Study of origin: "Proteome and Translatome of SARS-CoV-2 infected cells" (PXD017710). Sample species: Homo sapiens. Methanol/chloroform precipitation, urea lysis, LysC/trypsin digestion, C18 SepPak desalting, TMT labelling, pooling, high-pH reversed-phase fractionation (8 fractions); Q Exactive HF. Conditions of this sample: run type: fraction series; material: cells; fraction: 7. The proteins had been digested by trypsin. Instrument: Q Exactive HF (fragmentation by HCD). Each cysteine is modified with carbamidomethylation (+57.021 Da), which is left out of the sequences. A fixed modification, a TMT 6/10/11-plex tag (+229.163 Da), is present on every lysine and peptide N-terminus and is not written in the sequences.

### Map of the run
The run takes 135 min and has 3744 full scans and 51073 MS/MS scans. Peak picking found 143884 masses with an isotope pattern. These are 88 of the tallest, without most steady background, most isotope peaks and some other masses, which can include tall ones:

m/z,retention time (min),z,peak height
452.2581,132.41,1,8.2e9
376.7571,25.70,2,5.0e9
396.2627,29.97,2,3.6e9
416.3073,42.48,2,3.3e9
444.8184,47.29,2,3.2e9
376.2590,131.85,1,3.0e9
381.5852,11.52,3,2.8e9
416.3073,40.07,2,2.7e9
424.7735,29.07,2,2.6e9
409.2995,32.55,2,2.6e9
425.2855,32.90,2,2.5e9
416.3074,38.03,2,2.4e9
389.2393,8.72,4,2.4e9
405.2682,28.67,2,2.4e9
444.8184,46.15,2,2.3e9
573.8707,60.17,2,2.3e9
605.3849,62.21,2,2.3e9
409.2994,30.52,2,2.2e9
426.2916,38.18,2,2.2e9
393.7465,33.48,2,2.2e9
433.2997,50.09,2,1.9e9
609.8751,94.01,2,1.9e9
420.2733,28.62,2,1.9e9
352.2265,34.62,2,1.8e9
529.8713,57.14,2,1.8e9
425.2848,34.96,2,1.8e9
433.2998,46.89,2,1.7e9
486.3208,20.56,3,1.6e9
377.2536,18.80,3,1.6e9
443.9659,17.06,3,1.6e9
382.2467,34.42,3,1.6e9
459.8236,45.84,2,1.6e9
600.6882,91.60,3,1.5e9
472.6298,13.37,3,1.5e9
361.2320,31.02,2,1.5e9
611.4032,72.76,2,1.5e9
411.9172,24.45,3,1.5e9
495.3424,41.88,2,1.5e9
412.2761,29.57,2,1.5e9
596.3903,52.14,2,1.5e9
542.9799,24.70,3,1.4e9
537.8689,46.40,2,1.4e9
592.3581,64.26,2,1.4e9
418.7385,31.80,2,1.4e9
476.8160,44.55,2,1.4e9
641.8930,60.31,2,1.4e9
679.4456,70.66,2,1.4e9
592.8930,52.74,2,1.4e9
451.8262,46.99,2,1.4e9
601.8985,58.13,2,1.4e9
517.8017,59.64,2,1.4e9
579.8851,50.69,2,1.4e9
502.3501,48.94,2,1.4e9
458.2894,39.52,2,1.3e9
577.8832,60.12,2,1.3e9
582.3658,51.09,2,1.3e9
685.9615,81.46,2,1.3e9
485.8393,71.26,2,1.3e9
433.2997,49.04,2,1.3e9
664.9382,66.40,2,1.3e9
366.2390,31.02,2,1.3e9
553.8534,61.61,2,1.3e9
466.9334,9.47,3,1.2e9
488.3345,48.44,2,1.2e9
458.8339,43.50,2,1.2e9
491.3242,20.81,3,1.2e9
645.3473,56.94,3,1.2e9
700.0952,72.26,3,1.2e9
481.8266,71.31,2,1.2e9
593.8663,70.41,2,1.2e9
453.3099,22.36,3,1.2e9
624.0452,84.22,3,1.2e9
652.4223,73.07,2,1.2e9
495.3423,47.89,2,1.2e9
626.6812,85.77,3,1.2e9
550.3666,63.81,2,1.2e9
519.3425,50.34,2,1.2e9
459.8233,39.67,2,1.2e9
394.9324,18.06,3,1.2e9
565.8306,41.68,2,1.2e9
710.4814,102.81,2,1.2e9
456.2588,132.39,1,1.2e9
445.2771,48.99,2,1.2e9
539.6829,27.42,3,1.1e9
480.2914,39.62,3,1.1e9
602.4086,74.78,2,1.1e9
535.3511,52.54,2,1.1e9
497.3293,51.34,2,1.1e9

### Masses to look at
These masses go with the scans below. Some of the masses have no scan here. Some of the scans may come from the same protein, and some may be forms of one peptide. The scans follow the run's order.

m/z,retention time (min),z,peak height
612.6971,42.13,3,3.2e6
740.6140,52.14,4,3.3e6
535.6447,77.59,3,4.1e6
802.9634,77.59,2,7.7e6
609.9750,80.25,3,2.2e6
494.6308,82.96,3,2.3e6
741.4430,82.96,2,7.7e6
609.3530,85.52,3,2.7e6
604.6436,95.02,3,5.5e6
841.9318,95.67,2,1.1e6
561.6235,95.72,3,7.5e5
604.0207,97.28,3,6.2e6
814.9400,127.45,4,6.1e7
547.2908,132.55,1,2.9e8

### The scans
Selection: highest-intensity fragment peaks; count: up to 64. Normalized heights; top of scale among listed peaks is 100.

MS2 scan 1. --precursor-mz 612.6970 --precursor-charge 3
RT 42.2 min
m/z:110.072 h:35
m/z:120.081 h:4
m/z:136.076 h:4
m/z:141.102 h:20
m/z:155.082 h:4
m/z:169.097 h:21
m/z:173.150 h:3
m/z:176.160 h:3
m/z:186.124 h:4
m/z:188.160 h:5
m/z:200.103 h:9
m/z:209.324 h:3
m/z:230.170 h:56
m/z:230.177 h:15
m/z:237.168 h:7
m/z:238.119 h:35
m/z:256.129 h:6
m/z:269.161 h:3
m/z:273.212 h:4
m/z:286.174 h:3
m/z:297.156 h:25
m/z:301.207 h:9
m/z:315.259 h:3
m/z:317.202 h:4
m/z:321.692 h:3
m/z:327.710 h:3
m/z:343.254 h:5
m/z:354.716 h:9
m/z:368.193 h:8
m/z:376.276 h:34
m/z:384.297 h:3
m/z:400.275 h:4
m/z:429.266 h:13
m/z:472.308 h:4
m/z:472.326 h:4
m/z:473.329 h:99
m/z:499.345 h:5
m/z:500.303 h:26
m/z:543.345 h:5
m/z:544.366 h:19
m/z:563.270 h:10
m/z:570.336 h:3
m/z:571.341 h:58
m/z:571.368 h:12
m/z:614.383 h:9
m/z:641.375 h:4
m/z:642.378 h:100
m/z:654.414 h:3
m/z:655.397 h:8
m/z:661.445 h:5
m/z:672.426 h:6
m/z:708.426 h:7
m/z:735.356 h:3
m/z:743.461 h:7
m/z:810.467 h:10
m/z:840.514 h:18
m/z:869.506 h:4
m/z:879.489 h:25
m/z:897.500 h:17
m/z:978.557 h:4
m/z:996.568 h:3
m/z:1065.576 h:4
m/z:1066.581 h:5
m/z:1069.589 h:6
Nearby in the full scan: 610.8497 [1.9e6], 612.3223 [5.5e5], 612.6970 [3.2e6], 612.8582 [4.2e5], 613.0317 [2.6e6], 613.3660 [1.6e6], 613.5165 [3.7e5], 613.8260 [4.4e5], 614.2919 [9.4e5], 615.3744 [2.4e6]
Candidates, best first:
  AQAAAPASVPAQAPK [almost certain]
Fragment assignments:
y(1): 376.276
y(2): 473.329
y(2)(2+): 237.168
y(3): 544.366
y(4): 672.426
y(5): 743.461
y(6): 840.514
b(1): 301.207
b(2): 429.266
b(3): 500.303
b(4): 571.341
b(5): 642.378
b(7): 810.467
b(8): 897.500
b(9): 996.568
y(4)-H2O: 654.414
y(4)-NH3: 655.397
b(8)-H2O: 879.489
b(9)-H2O: 978.557
a(1): 273.212
a(3): 472.308
a(4): 543.345
a(5): 614.383
a(8): 869.506
AP-CO internal: 141.102
AP internal: 169.097
QA internal: 200.103
PAS-H2O internal: 238.119
PAS internal: 256.129
PAQ internal: 297.156
PAQA internal: 368.193
whole tag: 230.170

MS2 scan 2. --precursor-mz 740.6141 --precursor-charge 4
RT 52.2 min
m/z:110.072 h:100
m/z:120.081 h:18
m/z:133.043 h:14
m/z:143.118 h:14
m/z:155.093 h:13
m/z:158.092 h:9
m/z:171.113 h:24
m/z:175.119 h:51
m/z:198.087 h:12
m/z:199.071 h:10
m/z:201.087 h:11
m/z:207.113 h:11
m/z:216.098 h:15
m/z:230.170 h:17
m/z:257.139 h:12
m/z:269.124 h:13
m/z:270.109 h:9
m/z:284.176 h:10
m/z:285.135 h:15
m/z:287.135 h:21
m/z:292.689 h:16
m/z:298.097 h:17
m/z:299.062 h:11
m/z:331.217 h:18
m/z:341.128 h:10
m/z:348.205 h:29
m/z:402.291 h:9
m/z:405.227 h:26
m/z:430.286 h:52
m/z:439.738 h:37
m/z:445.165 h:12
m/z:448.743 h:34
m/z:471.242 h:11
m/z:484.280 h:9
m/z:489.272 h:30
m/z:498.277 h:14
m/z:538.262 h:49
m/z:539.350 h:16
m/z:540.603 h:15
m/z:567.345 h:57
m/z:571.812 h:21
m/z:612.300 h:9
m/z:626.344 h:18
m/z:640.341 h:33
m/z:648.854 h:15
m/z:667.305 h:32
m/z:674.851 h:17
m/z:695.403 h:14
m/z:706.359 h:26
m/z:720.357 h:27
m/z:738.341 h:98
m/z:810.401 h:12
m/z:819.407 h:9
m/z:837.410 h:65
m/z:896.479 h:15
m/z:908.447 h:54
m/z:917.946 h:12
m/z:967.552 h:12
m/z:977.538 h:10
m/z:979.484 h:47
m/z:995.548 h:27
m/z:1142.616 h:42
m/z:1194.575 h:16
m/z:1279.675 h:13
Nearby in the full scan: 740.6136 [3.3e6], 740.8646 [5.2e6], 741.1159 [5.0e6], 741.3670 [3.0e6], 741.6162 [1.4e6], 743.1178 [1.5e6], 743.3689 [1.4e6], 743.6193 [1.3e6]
Candidates, best first:
  TVHQNSVFHCPTQSQAAVAESFER [almost certain]
Fragment assignments:
y(1): 175.119
y(4): 538.262
y(5): 667.305
y(6): 738.341
y(7): 837.410
y(8): 908.447
y(9): 979.484
y(11): 1194.575
b(1): 331.217
b(2): 430.286
b(3): 567.345
b(3)(2+): 284.176
b(4): 695.403
b(4)(2+): 348.205
b(5)(2+): 405.227
b(6): 896.479
b(6)(2+): 448.743
b(7): 995.548
b(7)(2+): 498.277
b(8): 1142.616
b(8)(2+): 571.812
b(9): 1279.675
b(9)(2+): 640.341
b(10)(2+): 720.357
b(12)(2+): 819.407
y(1)-NH3: 158.092
y(2)-NH3: 287.135
b(6)-H2O(2+): 439.738
b(7)-H2O: 977.538
b(7)-H2O(2+): 489.272
b(12)-H2O(2+): 810.401
b(14)-H2O(2+): 917.946
a(2): 402.291
a(3): 539.350
a(7): 967.552
AV-CO internal: 143.118
AV internal: 171.113
QS-H2O internal: 198.087
AE internal: 201.087
QS internal: 216.098
FH-CO internal: 257.139
FH internal: 285.135
HC internal: 298.097
FHC internal: 445.165
Imm-H: 110.072
Imm-F: 120.081
Imm-C(cam): 133.043
whole tag: 230.170

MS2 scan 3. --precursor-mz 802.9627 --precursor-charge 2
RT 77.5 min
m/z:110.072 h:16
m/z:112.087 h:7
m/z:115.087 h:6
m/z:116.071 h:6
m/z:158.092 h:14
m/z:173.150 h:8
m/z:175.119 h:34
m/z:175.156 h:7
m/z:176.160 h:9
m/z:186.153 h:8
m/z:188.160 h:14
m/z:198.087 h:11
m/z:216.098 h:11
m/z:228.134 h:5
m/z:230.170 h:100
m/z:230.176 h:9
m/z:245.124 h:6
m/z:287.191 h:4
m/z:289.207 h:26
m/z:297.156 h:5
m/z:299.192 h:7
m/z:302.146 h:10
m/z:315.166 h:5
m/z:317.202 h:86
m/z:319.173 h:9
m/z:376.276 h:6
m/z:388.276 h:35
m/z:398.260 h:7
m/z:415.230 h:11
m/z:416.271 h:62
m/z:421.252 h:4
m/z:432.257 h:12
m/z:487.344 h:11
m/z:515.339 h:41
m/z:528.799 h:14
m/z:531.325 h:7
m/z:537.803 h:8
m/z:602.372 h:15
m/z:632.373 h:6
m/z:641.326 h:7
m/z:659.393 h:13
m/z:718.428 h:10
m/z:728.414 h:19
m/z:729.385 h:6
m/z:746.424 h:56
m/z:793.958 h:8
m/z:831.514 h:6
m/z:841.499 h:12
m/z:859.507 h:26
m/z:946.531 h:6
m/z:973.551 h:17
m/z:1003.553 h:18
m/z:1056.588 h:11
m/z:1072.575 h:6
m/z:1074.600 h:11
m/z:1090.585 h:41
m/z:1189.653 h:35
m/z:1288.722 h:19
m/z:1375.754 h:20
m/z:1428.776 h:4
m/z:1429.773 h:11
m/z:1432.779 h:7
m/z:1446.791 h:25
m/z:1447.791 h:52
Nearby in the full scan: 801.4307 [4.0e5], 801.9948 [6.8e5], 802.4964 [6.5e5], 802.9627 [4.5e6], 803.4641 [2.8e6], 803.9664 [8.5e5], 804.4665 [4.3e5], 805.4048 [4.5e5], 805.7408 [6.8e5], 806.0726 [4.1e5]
Candidates, best first:
  SVVSGSINTVLGSR [almost certain]
Fragment assignments:
y(1): 175.119
y(3): 319.173
y(4): 432.257
y(5): 531.325
y(6): 632.373
y(9): 946.531
y(10): 1003.553
y(11): 1090.585
y(12): 1189.653
y(13): 1288.722
b(1): 317.202
b(2): 416.271
b(3): 515.339
b(4): 602.372
b(5): 659.393
b(6): 746.424
b(7): 859.507
b(8): 973.551
b(9): 1074.600
y(1)-NH3: 158.092
y(2)-NH3: 245.124
y(3)-NH3: 302.146
y(4)-NH3: 415.230
y(7)-NH3: 729.385
y(8)-H2O(2+): 421.252
y(11)-H2O: 1072.575
b(2)-H2O: 398.260
b(6)-H2O: 728.414
b(7)-H2O: 841.499
b(9)-H2O: 1056.588
a(1): 289.207
a(2): 388.276
a(3): 487.344
a(6): 718.428
a(7): 831.514
precursor-H2O(2+): 793.958
NT-H2O internal: 198.087
NT internal: 216.098
IN internal: 228.134
SIN-H2O internal: 297.156
SIN internal: 315.166
Imm-R-NH3: 112.087
whole tag: 230.170

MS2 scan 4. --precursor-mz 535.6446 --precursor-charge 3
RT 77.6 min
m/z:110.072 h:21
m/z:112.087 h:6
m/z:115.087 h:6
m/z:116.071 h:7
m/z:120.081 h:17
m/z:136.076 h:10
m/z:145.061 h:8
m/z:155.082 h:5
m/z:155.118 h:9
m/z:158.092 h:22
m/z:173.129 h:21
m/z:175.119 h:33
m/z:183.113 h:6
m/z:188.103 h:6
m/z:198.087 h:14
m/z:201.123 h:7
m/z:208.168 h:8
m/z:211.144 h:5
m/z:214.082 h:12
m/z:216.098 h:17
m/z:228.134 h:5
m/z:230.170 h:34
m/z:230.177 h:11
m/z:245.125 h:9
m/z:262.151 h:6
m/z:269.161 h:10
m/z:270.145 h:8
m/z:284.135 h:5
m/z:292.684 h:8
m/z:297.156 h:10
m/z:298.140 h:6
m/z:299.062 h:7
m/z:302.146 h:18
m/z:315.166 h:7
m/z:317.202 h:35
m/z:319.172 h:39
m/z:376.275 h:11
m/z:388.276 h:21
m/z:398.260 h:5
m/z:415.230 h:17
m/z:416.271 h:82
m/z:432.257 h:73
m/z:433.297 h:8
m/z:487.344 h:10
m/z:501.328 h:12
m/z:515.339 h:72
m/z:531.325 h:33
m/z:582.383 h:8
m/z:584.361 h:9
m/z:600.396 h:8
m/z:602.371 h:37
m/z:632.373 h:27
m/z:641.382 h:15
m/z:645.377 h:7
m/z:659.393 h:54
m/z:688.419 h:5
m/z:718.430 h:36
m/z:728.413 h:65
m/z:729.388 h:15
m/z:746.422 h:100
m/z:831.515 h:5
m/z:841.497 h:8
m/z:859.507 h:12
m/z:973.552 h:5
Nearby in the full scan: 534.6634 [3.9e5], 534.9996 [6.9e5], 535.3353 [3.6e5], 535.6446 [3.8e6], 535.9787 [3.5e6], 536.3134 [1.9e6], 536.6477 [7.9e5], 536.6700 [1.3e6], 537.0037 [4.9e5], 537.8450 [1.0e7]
Same neutral mass as scan 3, in a different charge state and at about the same time. Shared peaks include scan 3's b(6), b(7), b(8), y(1), y(3), y(4), y(5) and y(6).
Candidates, best first:
  SVVSGSINTVLGSR [almost certain]
Fragment assignments:
y(1): 175.119
y(2): 262.151
y(3): 319.172
y(4): 432.257
y(5): 531.325
y(6): 632.373
b(1): 317.202
b(2): 416.271
b(3): 515.339
b(4): 602.371
b(5): 659.393
b(6): 746.422
b(7): 859.507
b(8): 973.552
y(1)-NH3: 158.092
y(2)-NH3: 245.125
y(3)-NH3: 302.146
y(4)-NH3: 415.230
y(7)-NH3: 729.388
b(2)-H2O: 398.260
b(4)-H2O: 584.361
b(5)-H2O: 641.382
b(6)-H2O: 728.413
b(7)-H2O: 841.497
a(2): 388.276
a(3): 487.344
a(6): 718.430
a(7): 831.515
SG internal: 145.061
SI-CO internal: 173.129
SI-H2O internal: 183.113
NT-CO internal: 188.103
NT-H2O internal: 198.087
SI internal: 201.123
NT internal: 216.098
IN internal: 228.134
SIN-H2O internal: 297.156
SIN internal: 315.166
Imm-R-NH3: 112.087
whole tag: 230.170

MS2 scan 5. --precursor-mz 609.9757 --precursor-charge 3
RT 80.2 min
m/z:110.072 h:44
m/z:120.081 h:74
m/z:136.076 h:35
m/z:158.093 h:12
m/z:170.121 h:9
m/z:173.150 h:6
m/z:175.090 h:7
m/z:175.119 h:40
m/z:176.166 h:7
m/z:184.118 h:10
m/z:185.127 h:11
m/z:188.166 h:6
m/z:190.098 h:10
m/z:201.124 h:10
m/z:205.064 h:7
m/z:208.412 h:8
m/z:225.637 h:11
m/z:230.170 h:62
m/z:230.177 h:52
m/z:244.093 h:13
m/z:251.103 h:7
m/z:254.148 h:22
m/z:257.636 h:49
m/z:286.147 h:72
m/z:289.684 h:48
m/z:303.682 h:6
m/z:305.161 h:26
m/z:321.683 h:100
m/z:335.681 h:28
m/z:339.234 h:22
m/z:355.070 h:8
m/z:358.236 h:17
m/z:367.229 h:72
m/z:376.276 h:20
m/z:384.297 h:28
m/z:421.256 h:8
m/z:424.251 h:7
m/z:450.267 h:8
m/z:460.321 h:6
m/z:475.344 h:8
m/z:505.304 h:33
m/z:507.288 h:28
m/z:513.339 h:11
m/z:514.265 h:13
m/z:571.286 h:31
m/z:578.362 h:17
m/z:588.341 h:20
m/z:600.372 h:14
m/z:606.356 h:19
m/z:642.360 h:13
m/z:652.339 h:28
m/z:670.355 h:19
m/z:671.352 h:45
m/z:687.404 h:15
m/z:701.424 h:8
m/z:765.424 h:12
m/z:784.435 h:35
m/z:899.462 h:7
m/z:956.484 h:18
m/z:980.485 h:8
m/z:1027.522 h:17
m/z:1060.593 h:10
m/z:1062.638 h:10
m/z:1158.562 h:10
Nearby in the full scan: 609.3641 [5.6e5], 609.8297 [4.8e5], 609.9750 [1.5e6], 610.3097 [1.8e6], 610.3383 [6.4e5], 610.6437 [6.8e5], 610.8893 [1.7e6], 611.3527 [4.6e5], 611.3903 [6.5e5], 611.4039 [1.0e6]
Candidates, best first:
  HM[+15.9949]GVMAGDIYSVFR [almost certain]
Fragment assignments:
y(1): 175.119
y(3): 421.256
y(5): 671.352
y(6): 784.435
y(7): 899.462
y(8): 956.484
y(9): 1027.522
y(10): 1158.562
b(1): 367.229
b(1)(2+): 184.118
b(2): 514.265
b(2)(2+): 257.636
b(3): 571.286
b(3)(2+): 286.147
b(4): 670.355
b(4)(2+): 335.681
y(1)-NH3: 158.093
y(2)-NH3: 305.161
b(2)-CH4SO: 450.267
b(3)-CH4SO: 507.288
b(4)-CH4SO: 606.356
b(4)-H2O: 652.339
b(8)-CH4SO: 980.485
a(1): 339.234
a(4): 642.360
M[+15.9949]G internal: 205.064
AGD internal: 244.093
YS internal: 251.103
Imm-H: 110.072
Imm-F: 120.081
Imm-Y: 136.076
whole tag: 230.170

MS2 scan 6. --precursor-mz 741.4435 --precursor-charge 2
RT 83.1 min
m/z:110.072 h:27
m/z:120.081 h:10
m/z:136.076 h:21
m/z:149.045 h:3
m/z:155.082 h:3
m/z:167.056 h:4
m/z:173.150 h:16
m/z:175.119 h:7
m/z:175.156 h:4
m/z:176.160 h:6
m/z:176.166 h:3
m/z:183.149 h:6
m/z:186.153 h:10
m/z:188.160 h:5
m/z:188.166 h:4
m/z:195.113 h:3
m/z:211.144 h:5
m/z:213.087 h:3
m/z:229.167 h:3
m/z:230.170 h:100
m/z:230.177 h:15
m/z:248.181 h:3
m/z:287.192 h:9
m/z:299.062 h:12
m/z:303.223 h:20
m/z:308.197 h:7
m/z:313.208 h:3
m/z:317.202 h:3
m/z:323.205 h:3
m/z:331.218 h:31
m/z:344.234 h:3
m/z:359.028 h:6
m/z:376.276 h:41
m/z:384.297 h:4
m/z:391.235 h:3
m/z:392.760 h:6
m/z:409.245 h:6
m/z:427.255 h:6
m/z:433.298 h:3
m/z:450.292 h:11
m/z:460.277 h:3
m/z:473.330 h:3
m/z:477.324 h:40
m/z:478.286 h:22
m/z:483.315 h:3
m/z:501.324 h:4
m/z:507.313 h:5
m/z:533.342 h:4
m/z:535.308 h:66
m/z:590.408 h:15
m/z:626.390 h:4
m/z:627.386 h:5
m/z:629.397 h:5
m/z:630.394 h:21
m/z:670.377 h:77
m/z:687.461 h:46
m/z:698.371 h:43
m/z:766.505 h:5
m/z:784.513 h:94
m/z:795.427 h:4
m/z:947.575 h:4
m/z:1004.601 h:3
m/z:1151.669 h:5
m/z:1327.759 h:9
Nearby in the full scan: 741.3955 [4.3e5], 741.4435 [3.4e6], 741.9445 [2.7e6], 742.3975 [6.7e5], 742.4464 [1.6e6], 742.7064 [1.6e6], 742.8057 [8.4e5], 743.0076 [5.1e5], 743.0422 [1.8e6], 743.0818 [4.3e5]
Candidates, best first:
  TFGYPPLTK [almost certain]
Fragment assignments:
y(1): 376.276
y(2): 477.324
y(3): 590.408
y(4): 687.461
y(4)(2+): 344.234
y(5): 784.513
y(5)(2+): 392.760
y(6): 947.575
y(7): 1004.601
y(8): 1151.669
b(1): 331.218
b(2): 478.286
b(3): 535.308
b(4): 698.371
b(5): 795.427
y(5)-H2O: 766.505
b(2)-H2O: 460.277
a(1): 303.223
a(2): 450.292
a(3): 507.313
a(4): 670.377
PL-CO internal: 183.149
PP internal: 195.113
PL internal: 211.144
PPL internal: 308.197
PPLT internal: 409.245
Imm-F: 120.081
Imm-Y: 136.076
whole tag: 230.170

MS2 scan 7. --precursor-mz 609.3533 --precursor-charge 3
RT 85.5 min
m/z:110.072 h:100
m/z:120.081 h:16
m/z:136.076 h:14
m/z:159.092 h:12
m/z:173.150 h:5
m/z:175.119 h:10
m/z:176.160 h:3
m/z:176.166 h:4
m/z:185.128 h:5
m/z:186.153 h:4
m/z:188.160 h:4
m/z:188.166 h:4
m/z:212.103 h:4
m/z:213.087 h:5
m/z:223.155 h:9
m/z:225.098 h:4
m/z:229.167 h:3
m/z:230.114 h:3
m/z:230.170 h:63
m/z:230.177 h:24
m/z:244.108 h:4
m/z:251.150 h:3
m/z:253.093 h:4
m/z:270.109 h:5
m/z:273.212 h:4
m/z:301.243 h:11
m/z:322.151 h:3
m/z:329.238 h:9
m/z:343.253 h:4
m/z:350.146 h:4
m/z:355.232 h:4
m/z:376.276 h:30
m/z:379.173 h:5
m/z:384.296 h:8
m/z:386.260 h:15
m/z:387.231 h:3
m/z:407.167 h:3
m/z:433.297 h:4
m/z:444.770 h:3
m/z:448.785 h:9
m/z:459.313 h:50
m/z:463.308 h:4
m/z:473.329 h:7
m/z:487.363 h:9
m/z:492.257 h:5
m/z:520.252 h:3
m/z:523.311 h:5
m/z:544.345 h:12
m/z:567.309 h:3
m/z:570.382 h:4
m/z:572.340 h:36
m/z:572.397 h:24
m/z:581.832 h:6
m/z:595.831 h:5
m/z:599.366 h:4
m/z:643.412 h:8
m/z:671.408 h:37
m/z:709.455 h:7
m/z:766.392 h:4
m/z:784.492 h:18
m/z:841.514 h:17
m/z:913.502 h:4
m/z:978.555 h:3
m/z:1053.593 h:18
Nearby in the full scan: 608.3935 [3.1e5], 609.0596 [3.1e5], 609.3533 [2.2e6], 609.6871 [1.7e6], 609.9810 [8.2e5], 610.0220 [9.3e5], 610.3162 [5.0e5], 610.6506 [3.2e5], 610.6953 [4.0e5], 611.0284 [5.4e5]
Candidates, best first:
  VGWVLGPDHIM[+15.9949]K [almost certain]
Fragment assignments:
y(1): 376.276
y(2): 523.311
y(4)(2+): 387.231
b(1): 329.238
b(2): 386.260
b(3): 572.340
b(4): 671.408
b(5): 784.492
b(6): 841.514
b(8): 1053.593
b(9)(2+): 595.831
y(2)-CH4SO: 459.313
y(3)-CH4SO: 572.397
y(4)-CH4SO: 709.455
y(4)-CH4SO(2+): 355.232
y(7)-CH4SO: 978.555
a(1): 301.243
a(3): 544.345
a(4): 643.412
PD internal: 213.087
HI-CO internal: 223.155
DH-CO internal: 225.098
GW internal: 244.108
HI internal: 251.150
DH internal: 253.093
GPD internal: 270.109
PDH internal: 350.146
GPDH internal: 407.167
Imm-H: 110.072
Imm-W: 159.092
whole tag: 230.170

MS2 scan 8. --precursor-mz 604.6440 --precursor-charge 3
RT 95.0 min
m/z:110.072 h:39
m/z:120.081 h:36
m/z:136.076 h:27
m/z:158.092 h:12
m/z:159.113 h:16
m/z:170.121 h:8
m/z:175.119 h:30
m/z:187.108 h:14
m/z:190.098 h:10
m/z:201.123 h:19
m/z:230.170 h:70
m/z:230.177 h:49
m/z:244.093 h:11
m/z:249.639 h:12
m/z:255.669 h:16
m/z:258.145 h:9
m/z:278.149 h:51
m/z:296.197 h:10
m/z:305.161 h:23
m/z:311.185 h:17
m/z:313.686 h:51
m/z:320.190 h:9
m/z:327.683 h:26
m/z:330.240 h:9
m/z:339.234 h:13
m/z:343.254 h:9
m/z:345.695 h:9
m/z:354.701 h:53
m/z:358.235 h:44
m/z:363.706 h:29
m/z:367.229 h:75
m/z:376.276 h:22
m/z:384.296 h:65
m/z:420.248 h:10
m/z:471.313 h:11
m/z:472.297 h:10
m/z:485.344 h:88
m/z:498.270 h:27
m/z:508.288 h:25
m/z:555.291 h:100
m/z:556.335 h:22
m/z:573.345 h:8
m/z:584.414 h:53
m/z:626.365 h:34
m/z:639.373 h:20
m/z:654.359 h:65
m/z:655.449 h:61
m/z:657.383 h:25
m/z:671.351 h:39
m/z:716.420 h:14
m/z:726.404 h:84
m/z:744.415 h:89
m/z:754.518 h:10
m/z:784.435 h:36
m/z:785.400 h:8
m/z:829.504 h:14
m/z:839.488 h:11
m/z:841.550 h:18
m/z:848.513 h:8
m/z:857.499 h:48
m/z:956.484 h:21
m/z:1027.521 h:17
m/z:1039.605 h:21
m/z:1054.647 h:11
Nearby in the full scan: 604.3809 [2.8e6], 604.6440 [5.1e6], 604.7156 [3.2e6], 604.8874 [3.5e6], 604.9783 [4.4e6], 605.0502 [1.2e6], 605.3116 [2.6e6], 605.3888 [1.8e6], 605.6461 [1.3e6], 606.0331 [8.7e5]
Relative to scan 5, this peptide measures about 16.00 Da lighter. Shared peaks include scan 5's b(1), y(1), y(5), y(6), y(8) and y(9). Shifted by that mass, divided by the ion's charge: scan 5's b(2) to 498.270, b(2)(2+) to 249.639, b(3) to 555.291, b(3)(2+) to 278.149, b(4) to 654.359.
Candidates, best first:
  HMGVMAGDIYSVFR [almost certain]
Fragment assignments:
y(1): 175.119
y(4): 508.288
y(5): 671.351
y(6): 784.435
y(8): 956.484
y(9): 1027.521
b(1): 367.229
b(2): 498.270
b(2)(2+): 249.639
b(3): 555.291
b(3)(2+): 278.149
b(4): 654.359
b(4)(2+): 327.683
b(5): 785.400
y(1)-NH3: 158.092
y(2)-NH3: 305.161
a(1): 339.234
a(4): 626.365
AGD internal: 244.093
Imm-H: 110.072
Imm-F: 120.081
Imm-Y: 136.076
whole tag: 230.170

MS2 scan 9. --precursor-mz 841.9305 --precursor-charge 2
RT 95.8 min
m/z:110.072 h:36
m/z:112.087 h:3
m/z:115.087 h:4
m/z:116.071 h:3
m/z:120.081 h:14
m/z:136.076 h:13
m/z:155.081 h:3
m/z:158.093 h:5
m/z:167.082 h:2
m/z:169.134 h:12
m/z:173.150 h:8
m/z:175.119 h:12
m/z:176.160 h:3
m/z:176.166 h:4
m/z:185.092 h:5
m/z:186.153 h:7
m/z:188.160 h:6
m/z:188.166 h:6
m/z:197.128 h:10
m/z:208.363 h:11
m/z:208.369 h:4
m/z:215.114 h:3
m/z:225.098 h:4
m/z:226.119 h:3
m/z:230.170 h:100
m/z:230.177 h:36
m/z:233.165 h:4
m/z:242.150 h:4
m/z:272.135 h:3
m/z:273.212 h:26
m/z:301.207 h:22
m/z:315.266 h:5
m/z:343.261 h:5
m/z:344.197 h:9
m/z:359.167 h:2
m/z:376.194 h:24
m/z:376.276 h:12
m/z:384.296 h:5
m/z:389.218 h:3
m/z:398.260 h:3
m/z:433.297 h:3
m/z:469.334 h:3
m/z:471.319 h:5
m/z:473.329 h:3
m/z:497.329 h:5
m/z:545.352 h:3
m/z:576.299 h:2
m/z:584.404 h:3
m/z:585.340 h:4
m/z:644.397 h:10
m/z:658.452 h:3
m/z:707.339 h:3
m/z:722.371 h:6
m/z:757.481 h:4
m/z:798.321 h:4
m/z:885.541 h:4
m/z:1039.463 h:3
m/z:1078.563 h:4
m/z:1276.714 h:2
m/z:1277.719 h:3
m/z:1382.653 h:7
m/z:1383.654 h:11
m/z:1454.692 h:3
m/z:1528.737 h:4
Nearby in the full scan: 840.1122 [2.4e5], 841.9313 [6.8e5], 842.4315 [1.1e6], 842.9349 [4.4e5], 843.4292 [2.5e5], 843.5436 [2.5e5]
Candidates, best first:
  APVFLQFCDSGGR [almost certain]
Fragment assignments:
y(1): 175.119
y(4): 376.194
y(7): 798.321
y(9): 1039.463
y(12): 1382.653
b(1): 301.207
b(2): 398.260
b(3): 497.329
b(4): 644.397
b(5): 757.481
b(6): 885.541
y(1)-NH3: 158.093
y(2)-NH3: 215.114
y(3)-NH3: 272.135
y(4)-NH3: 359.167
a(1): 273.212
a(3): 469.334
PVF internal: 344.197
FLQ internal: 389.218
PVFLQ internal: 585.340
Imm-R-NH3: 112.087
Imm-F: 120.081
whole tag: 230.170
y(12)+i: 1383.654

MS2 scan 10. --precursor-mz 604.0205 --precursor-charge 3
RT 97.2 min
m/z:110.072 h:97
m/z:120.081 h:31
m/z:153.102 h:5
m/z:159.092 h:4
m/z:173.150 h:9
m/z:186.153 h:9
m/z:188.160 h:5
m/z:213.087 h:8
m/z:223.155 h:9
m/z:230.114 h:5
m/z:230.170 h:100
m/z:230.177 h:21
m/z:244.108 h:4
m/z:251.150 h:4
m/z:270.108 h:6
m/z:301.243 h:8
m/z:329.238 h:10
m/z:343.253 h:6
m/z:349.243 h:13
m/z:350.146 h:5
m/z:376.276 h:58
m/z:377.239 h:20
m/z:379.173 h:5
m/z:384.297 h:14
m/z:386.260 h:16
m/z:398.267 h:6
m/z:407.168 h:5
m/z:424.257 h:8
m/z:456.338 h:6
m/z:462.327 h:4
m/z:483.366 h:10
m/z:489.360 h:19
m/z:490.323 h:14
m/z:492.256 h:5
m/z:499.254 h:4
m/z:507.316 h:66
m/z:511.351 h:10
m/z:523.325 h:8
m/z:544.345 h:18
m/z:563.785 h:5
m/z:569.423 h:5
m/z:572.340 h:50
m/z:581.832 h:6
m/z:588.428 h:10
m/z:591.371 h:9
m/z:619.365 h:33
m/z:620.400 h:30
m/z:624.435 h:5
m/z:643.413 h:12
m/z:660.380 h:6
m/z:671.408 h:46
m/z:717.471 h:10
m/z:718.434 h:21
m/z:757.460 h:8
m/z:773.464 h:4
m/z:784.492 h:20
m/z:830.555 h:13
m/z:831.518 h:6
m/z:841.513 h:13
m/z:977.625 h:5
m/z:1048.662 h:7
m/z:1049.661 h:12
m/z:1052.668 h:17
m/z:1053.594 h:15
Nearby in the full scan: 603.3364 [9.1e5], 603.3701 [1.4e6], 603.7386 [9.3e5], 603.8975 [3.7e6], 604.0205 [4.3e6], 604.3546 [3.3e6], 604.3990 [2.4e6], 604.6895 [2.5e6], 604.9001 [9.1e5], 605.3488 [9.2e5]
Against scan 7, the neutral mass is about 16.00 Da lighter. Recurring here: scan 7's b(1), b(2), b(3), b(4), b(5), b(6), b(8) and y(1). Moved by the same mass: that scan's y(2) to 507.316.
Candidates, best first:
  VGWVLGPDHIMK [almost certain]
Fragment assignments:
y(1): 376.276
y(2): 507.316
y(3): 620.400
y(4): 757.460
b(1): 329.238
b(2): 386.260
b(3): 572.340
b(4): 671.408
b(5): 784.492
b(6): 841.513
b(8): 1053.594
a(1): 301.243
a(3): 544.345
a(4): 643.413
PD internal: 213.087
HI-CO internal: 223.155
GW internal: 244.108
HI internal: 251.150
GPD internal: 270.108
PDH internal: 350.146
GPDH internal: 407.168
Imm-H: 110.072
Imm-W: 159.092
whole tag: 230.170

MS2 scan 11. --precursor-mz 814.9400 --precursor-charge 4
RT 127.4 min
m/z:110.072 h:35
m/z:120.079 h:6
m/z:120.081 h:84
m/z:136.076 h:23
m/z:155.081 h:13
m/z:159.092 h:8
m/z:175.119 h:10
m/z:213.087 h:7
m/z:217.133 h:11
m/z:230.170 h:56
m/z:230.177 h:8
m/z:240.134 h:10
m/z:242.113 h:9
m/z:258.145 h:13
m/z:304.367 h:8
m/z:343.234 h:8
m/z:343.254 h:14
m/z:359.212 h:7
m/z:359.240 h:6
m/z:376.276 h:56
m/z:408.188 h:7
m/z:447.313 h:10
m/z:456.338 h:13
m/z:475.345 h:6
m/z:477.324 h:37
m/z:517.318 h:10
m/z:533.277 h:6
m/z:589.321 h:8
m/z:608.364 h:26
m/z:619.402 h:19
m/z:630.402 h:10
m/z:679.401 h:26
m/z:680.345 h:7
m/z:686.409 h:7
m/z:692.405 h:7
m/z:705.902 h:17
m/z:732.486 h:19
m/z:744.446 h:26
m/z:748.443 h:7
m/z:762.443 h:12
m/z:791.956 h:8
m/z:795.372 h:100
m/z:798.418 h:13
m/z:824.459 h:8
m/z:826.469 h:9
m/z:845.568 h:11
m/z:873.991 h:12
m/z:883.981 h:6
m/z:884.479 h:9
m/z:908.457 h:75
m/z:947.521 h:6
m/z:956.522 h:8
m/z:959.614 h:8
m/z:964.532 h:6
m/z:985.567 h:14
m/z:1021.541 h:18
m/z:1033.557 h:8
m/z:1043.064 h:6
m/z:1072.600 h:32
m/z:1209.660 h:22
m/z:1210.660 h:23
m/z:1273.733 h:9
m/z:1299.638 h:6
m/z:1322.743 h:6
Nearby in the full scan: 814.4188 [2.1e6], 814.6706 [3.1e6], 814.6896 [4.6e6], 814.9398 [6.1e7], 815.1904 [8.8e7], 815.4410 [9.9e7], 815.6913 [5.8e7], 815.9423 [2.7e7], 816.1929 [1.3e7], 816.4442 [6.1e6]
Candidates, best first:
  ILYLINQGEHLGTTEATEAFFAMTK [almost certain]
Fragment assignments:
y(1): 376.276
y(2): 477.324
y(3): 608.364
y(4): 679.401
y(5): 826.469
b(1): 343.254
b(2): 456.338
b(3): 619.402
b(4): 732.486
b(5): 845.568
b(6): 959.614
b(9): 1273.733
b(10)(2+): 705.902
b(11)(2+): 762.443
b(15)(2+): 956.522
b(15)-H2O(2+): 947.521
b(17)-H2O(2+): 1033.557
Imm-H: 110.072
Imm-F: 120.081
Imm-Y: 136.076
whole tag: 230.170

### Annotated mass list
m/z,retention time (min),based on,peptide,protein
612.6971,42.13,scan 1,AQAAAPASVPAQAPK,RPL29
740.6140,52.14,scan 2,TVHQNSVFHCPTQSQAAVAESFER,KYAT1
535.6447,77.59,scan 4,SVVSGSINTVLGSR,PLIN2
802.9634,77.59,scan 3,SVVSGSINTVLGSR,PLIN2
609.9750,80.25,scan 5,HM[+15.9949]GVMAGDIYSVFR,PLIN2
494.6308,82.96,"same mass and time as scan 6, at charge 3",TFGYPPLTK,KYAT1
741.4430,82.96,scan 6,TFGYPPLTK,KYAT1
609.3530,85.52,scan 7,VGWVLGPDHIM[+15.9949]K,KYAT1
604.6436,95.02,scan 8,HMGVMAGDIYSVFR,PLIN2
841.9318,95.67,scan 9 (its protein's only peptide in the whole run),APVFLQFCDSGGR,TMEM259 (rests on one peptide)
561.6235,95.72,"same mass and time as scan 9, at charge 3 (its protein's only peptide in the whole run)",APVFLQFCDSGGR,TMEM259 (rests on one peptide)
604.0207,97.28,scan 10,VGWVLGPDHIMK,KYAT1
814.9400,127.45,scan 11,ILYLINQGEHLGTTEATEAFFAMTK,COPG1
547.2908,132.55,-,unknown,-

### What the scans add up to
- Scans 2, 6, 7 and 10: 3 peptides of Kynurenine--oxoglutarate transaminase 1 (KYAT1, Q16773). These scans cover residues 66-74, 256-267 and 271-294 of its 422 residues.
- Scans 3, 4, 5 and 8: 2 peptides of Perilipin-2 (PLIN2, Q99541). These scans cover residues 154-167 and 345-358 of its 437 residues.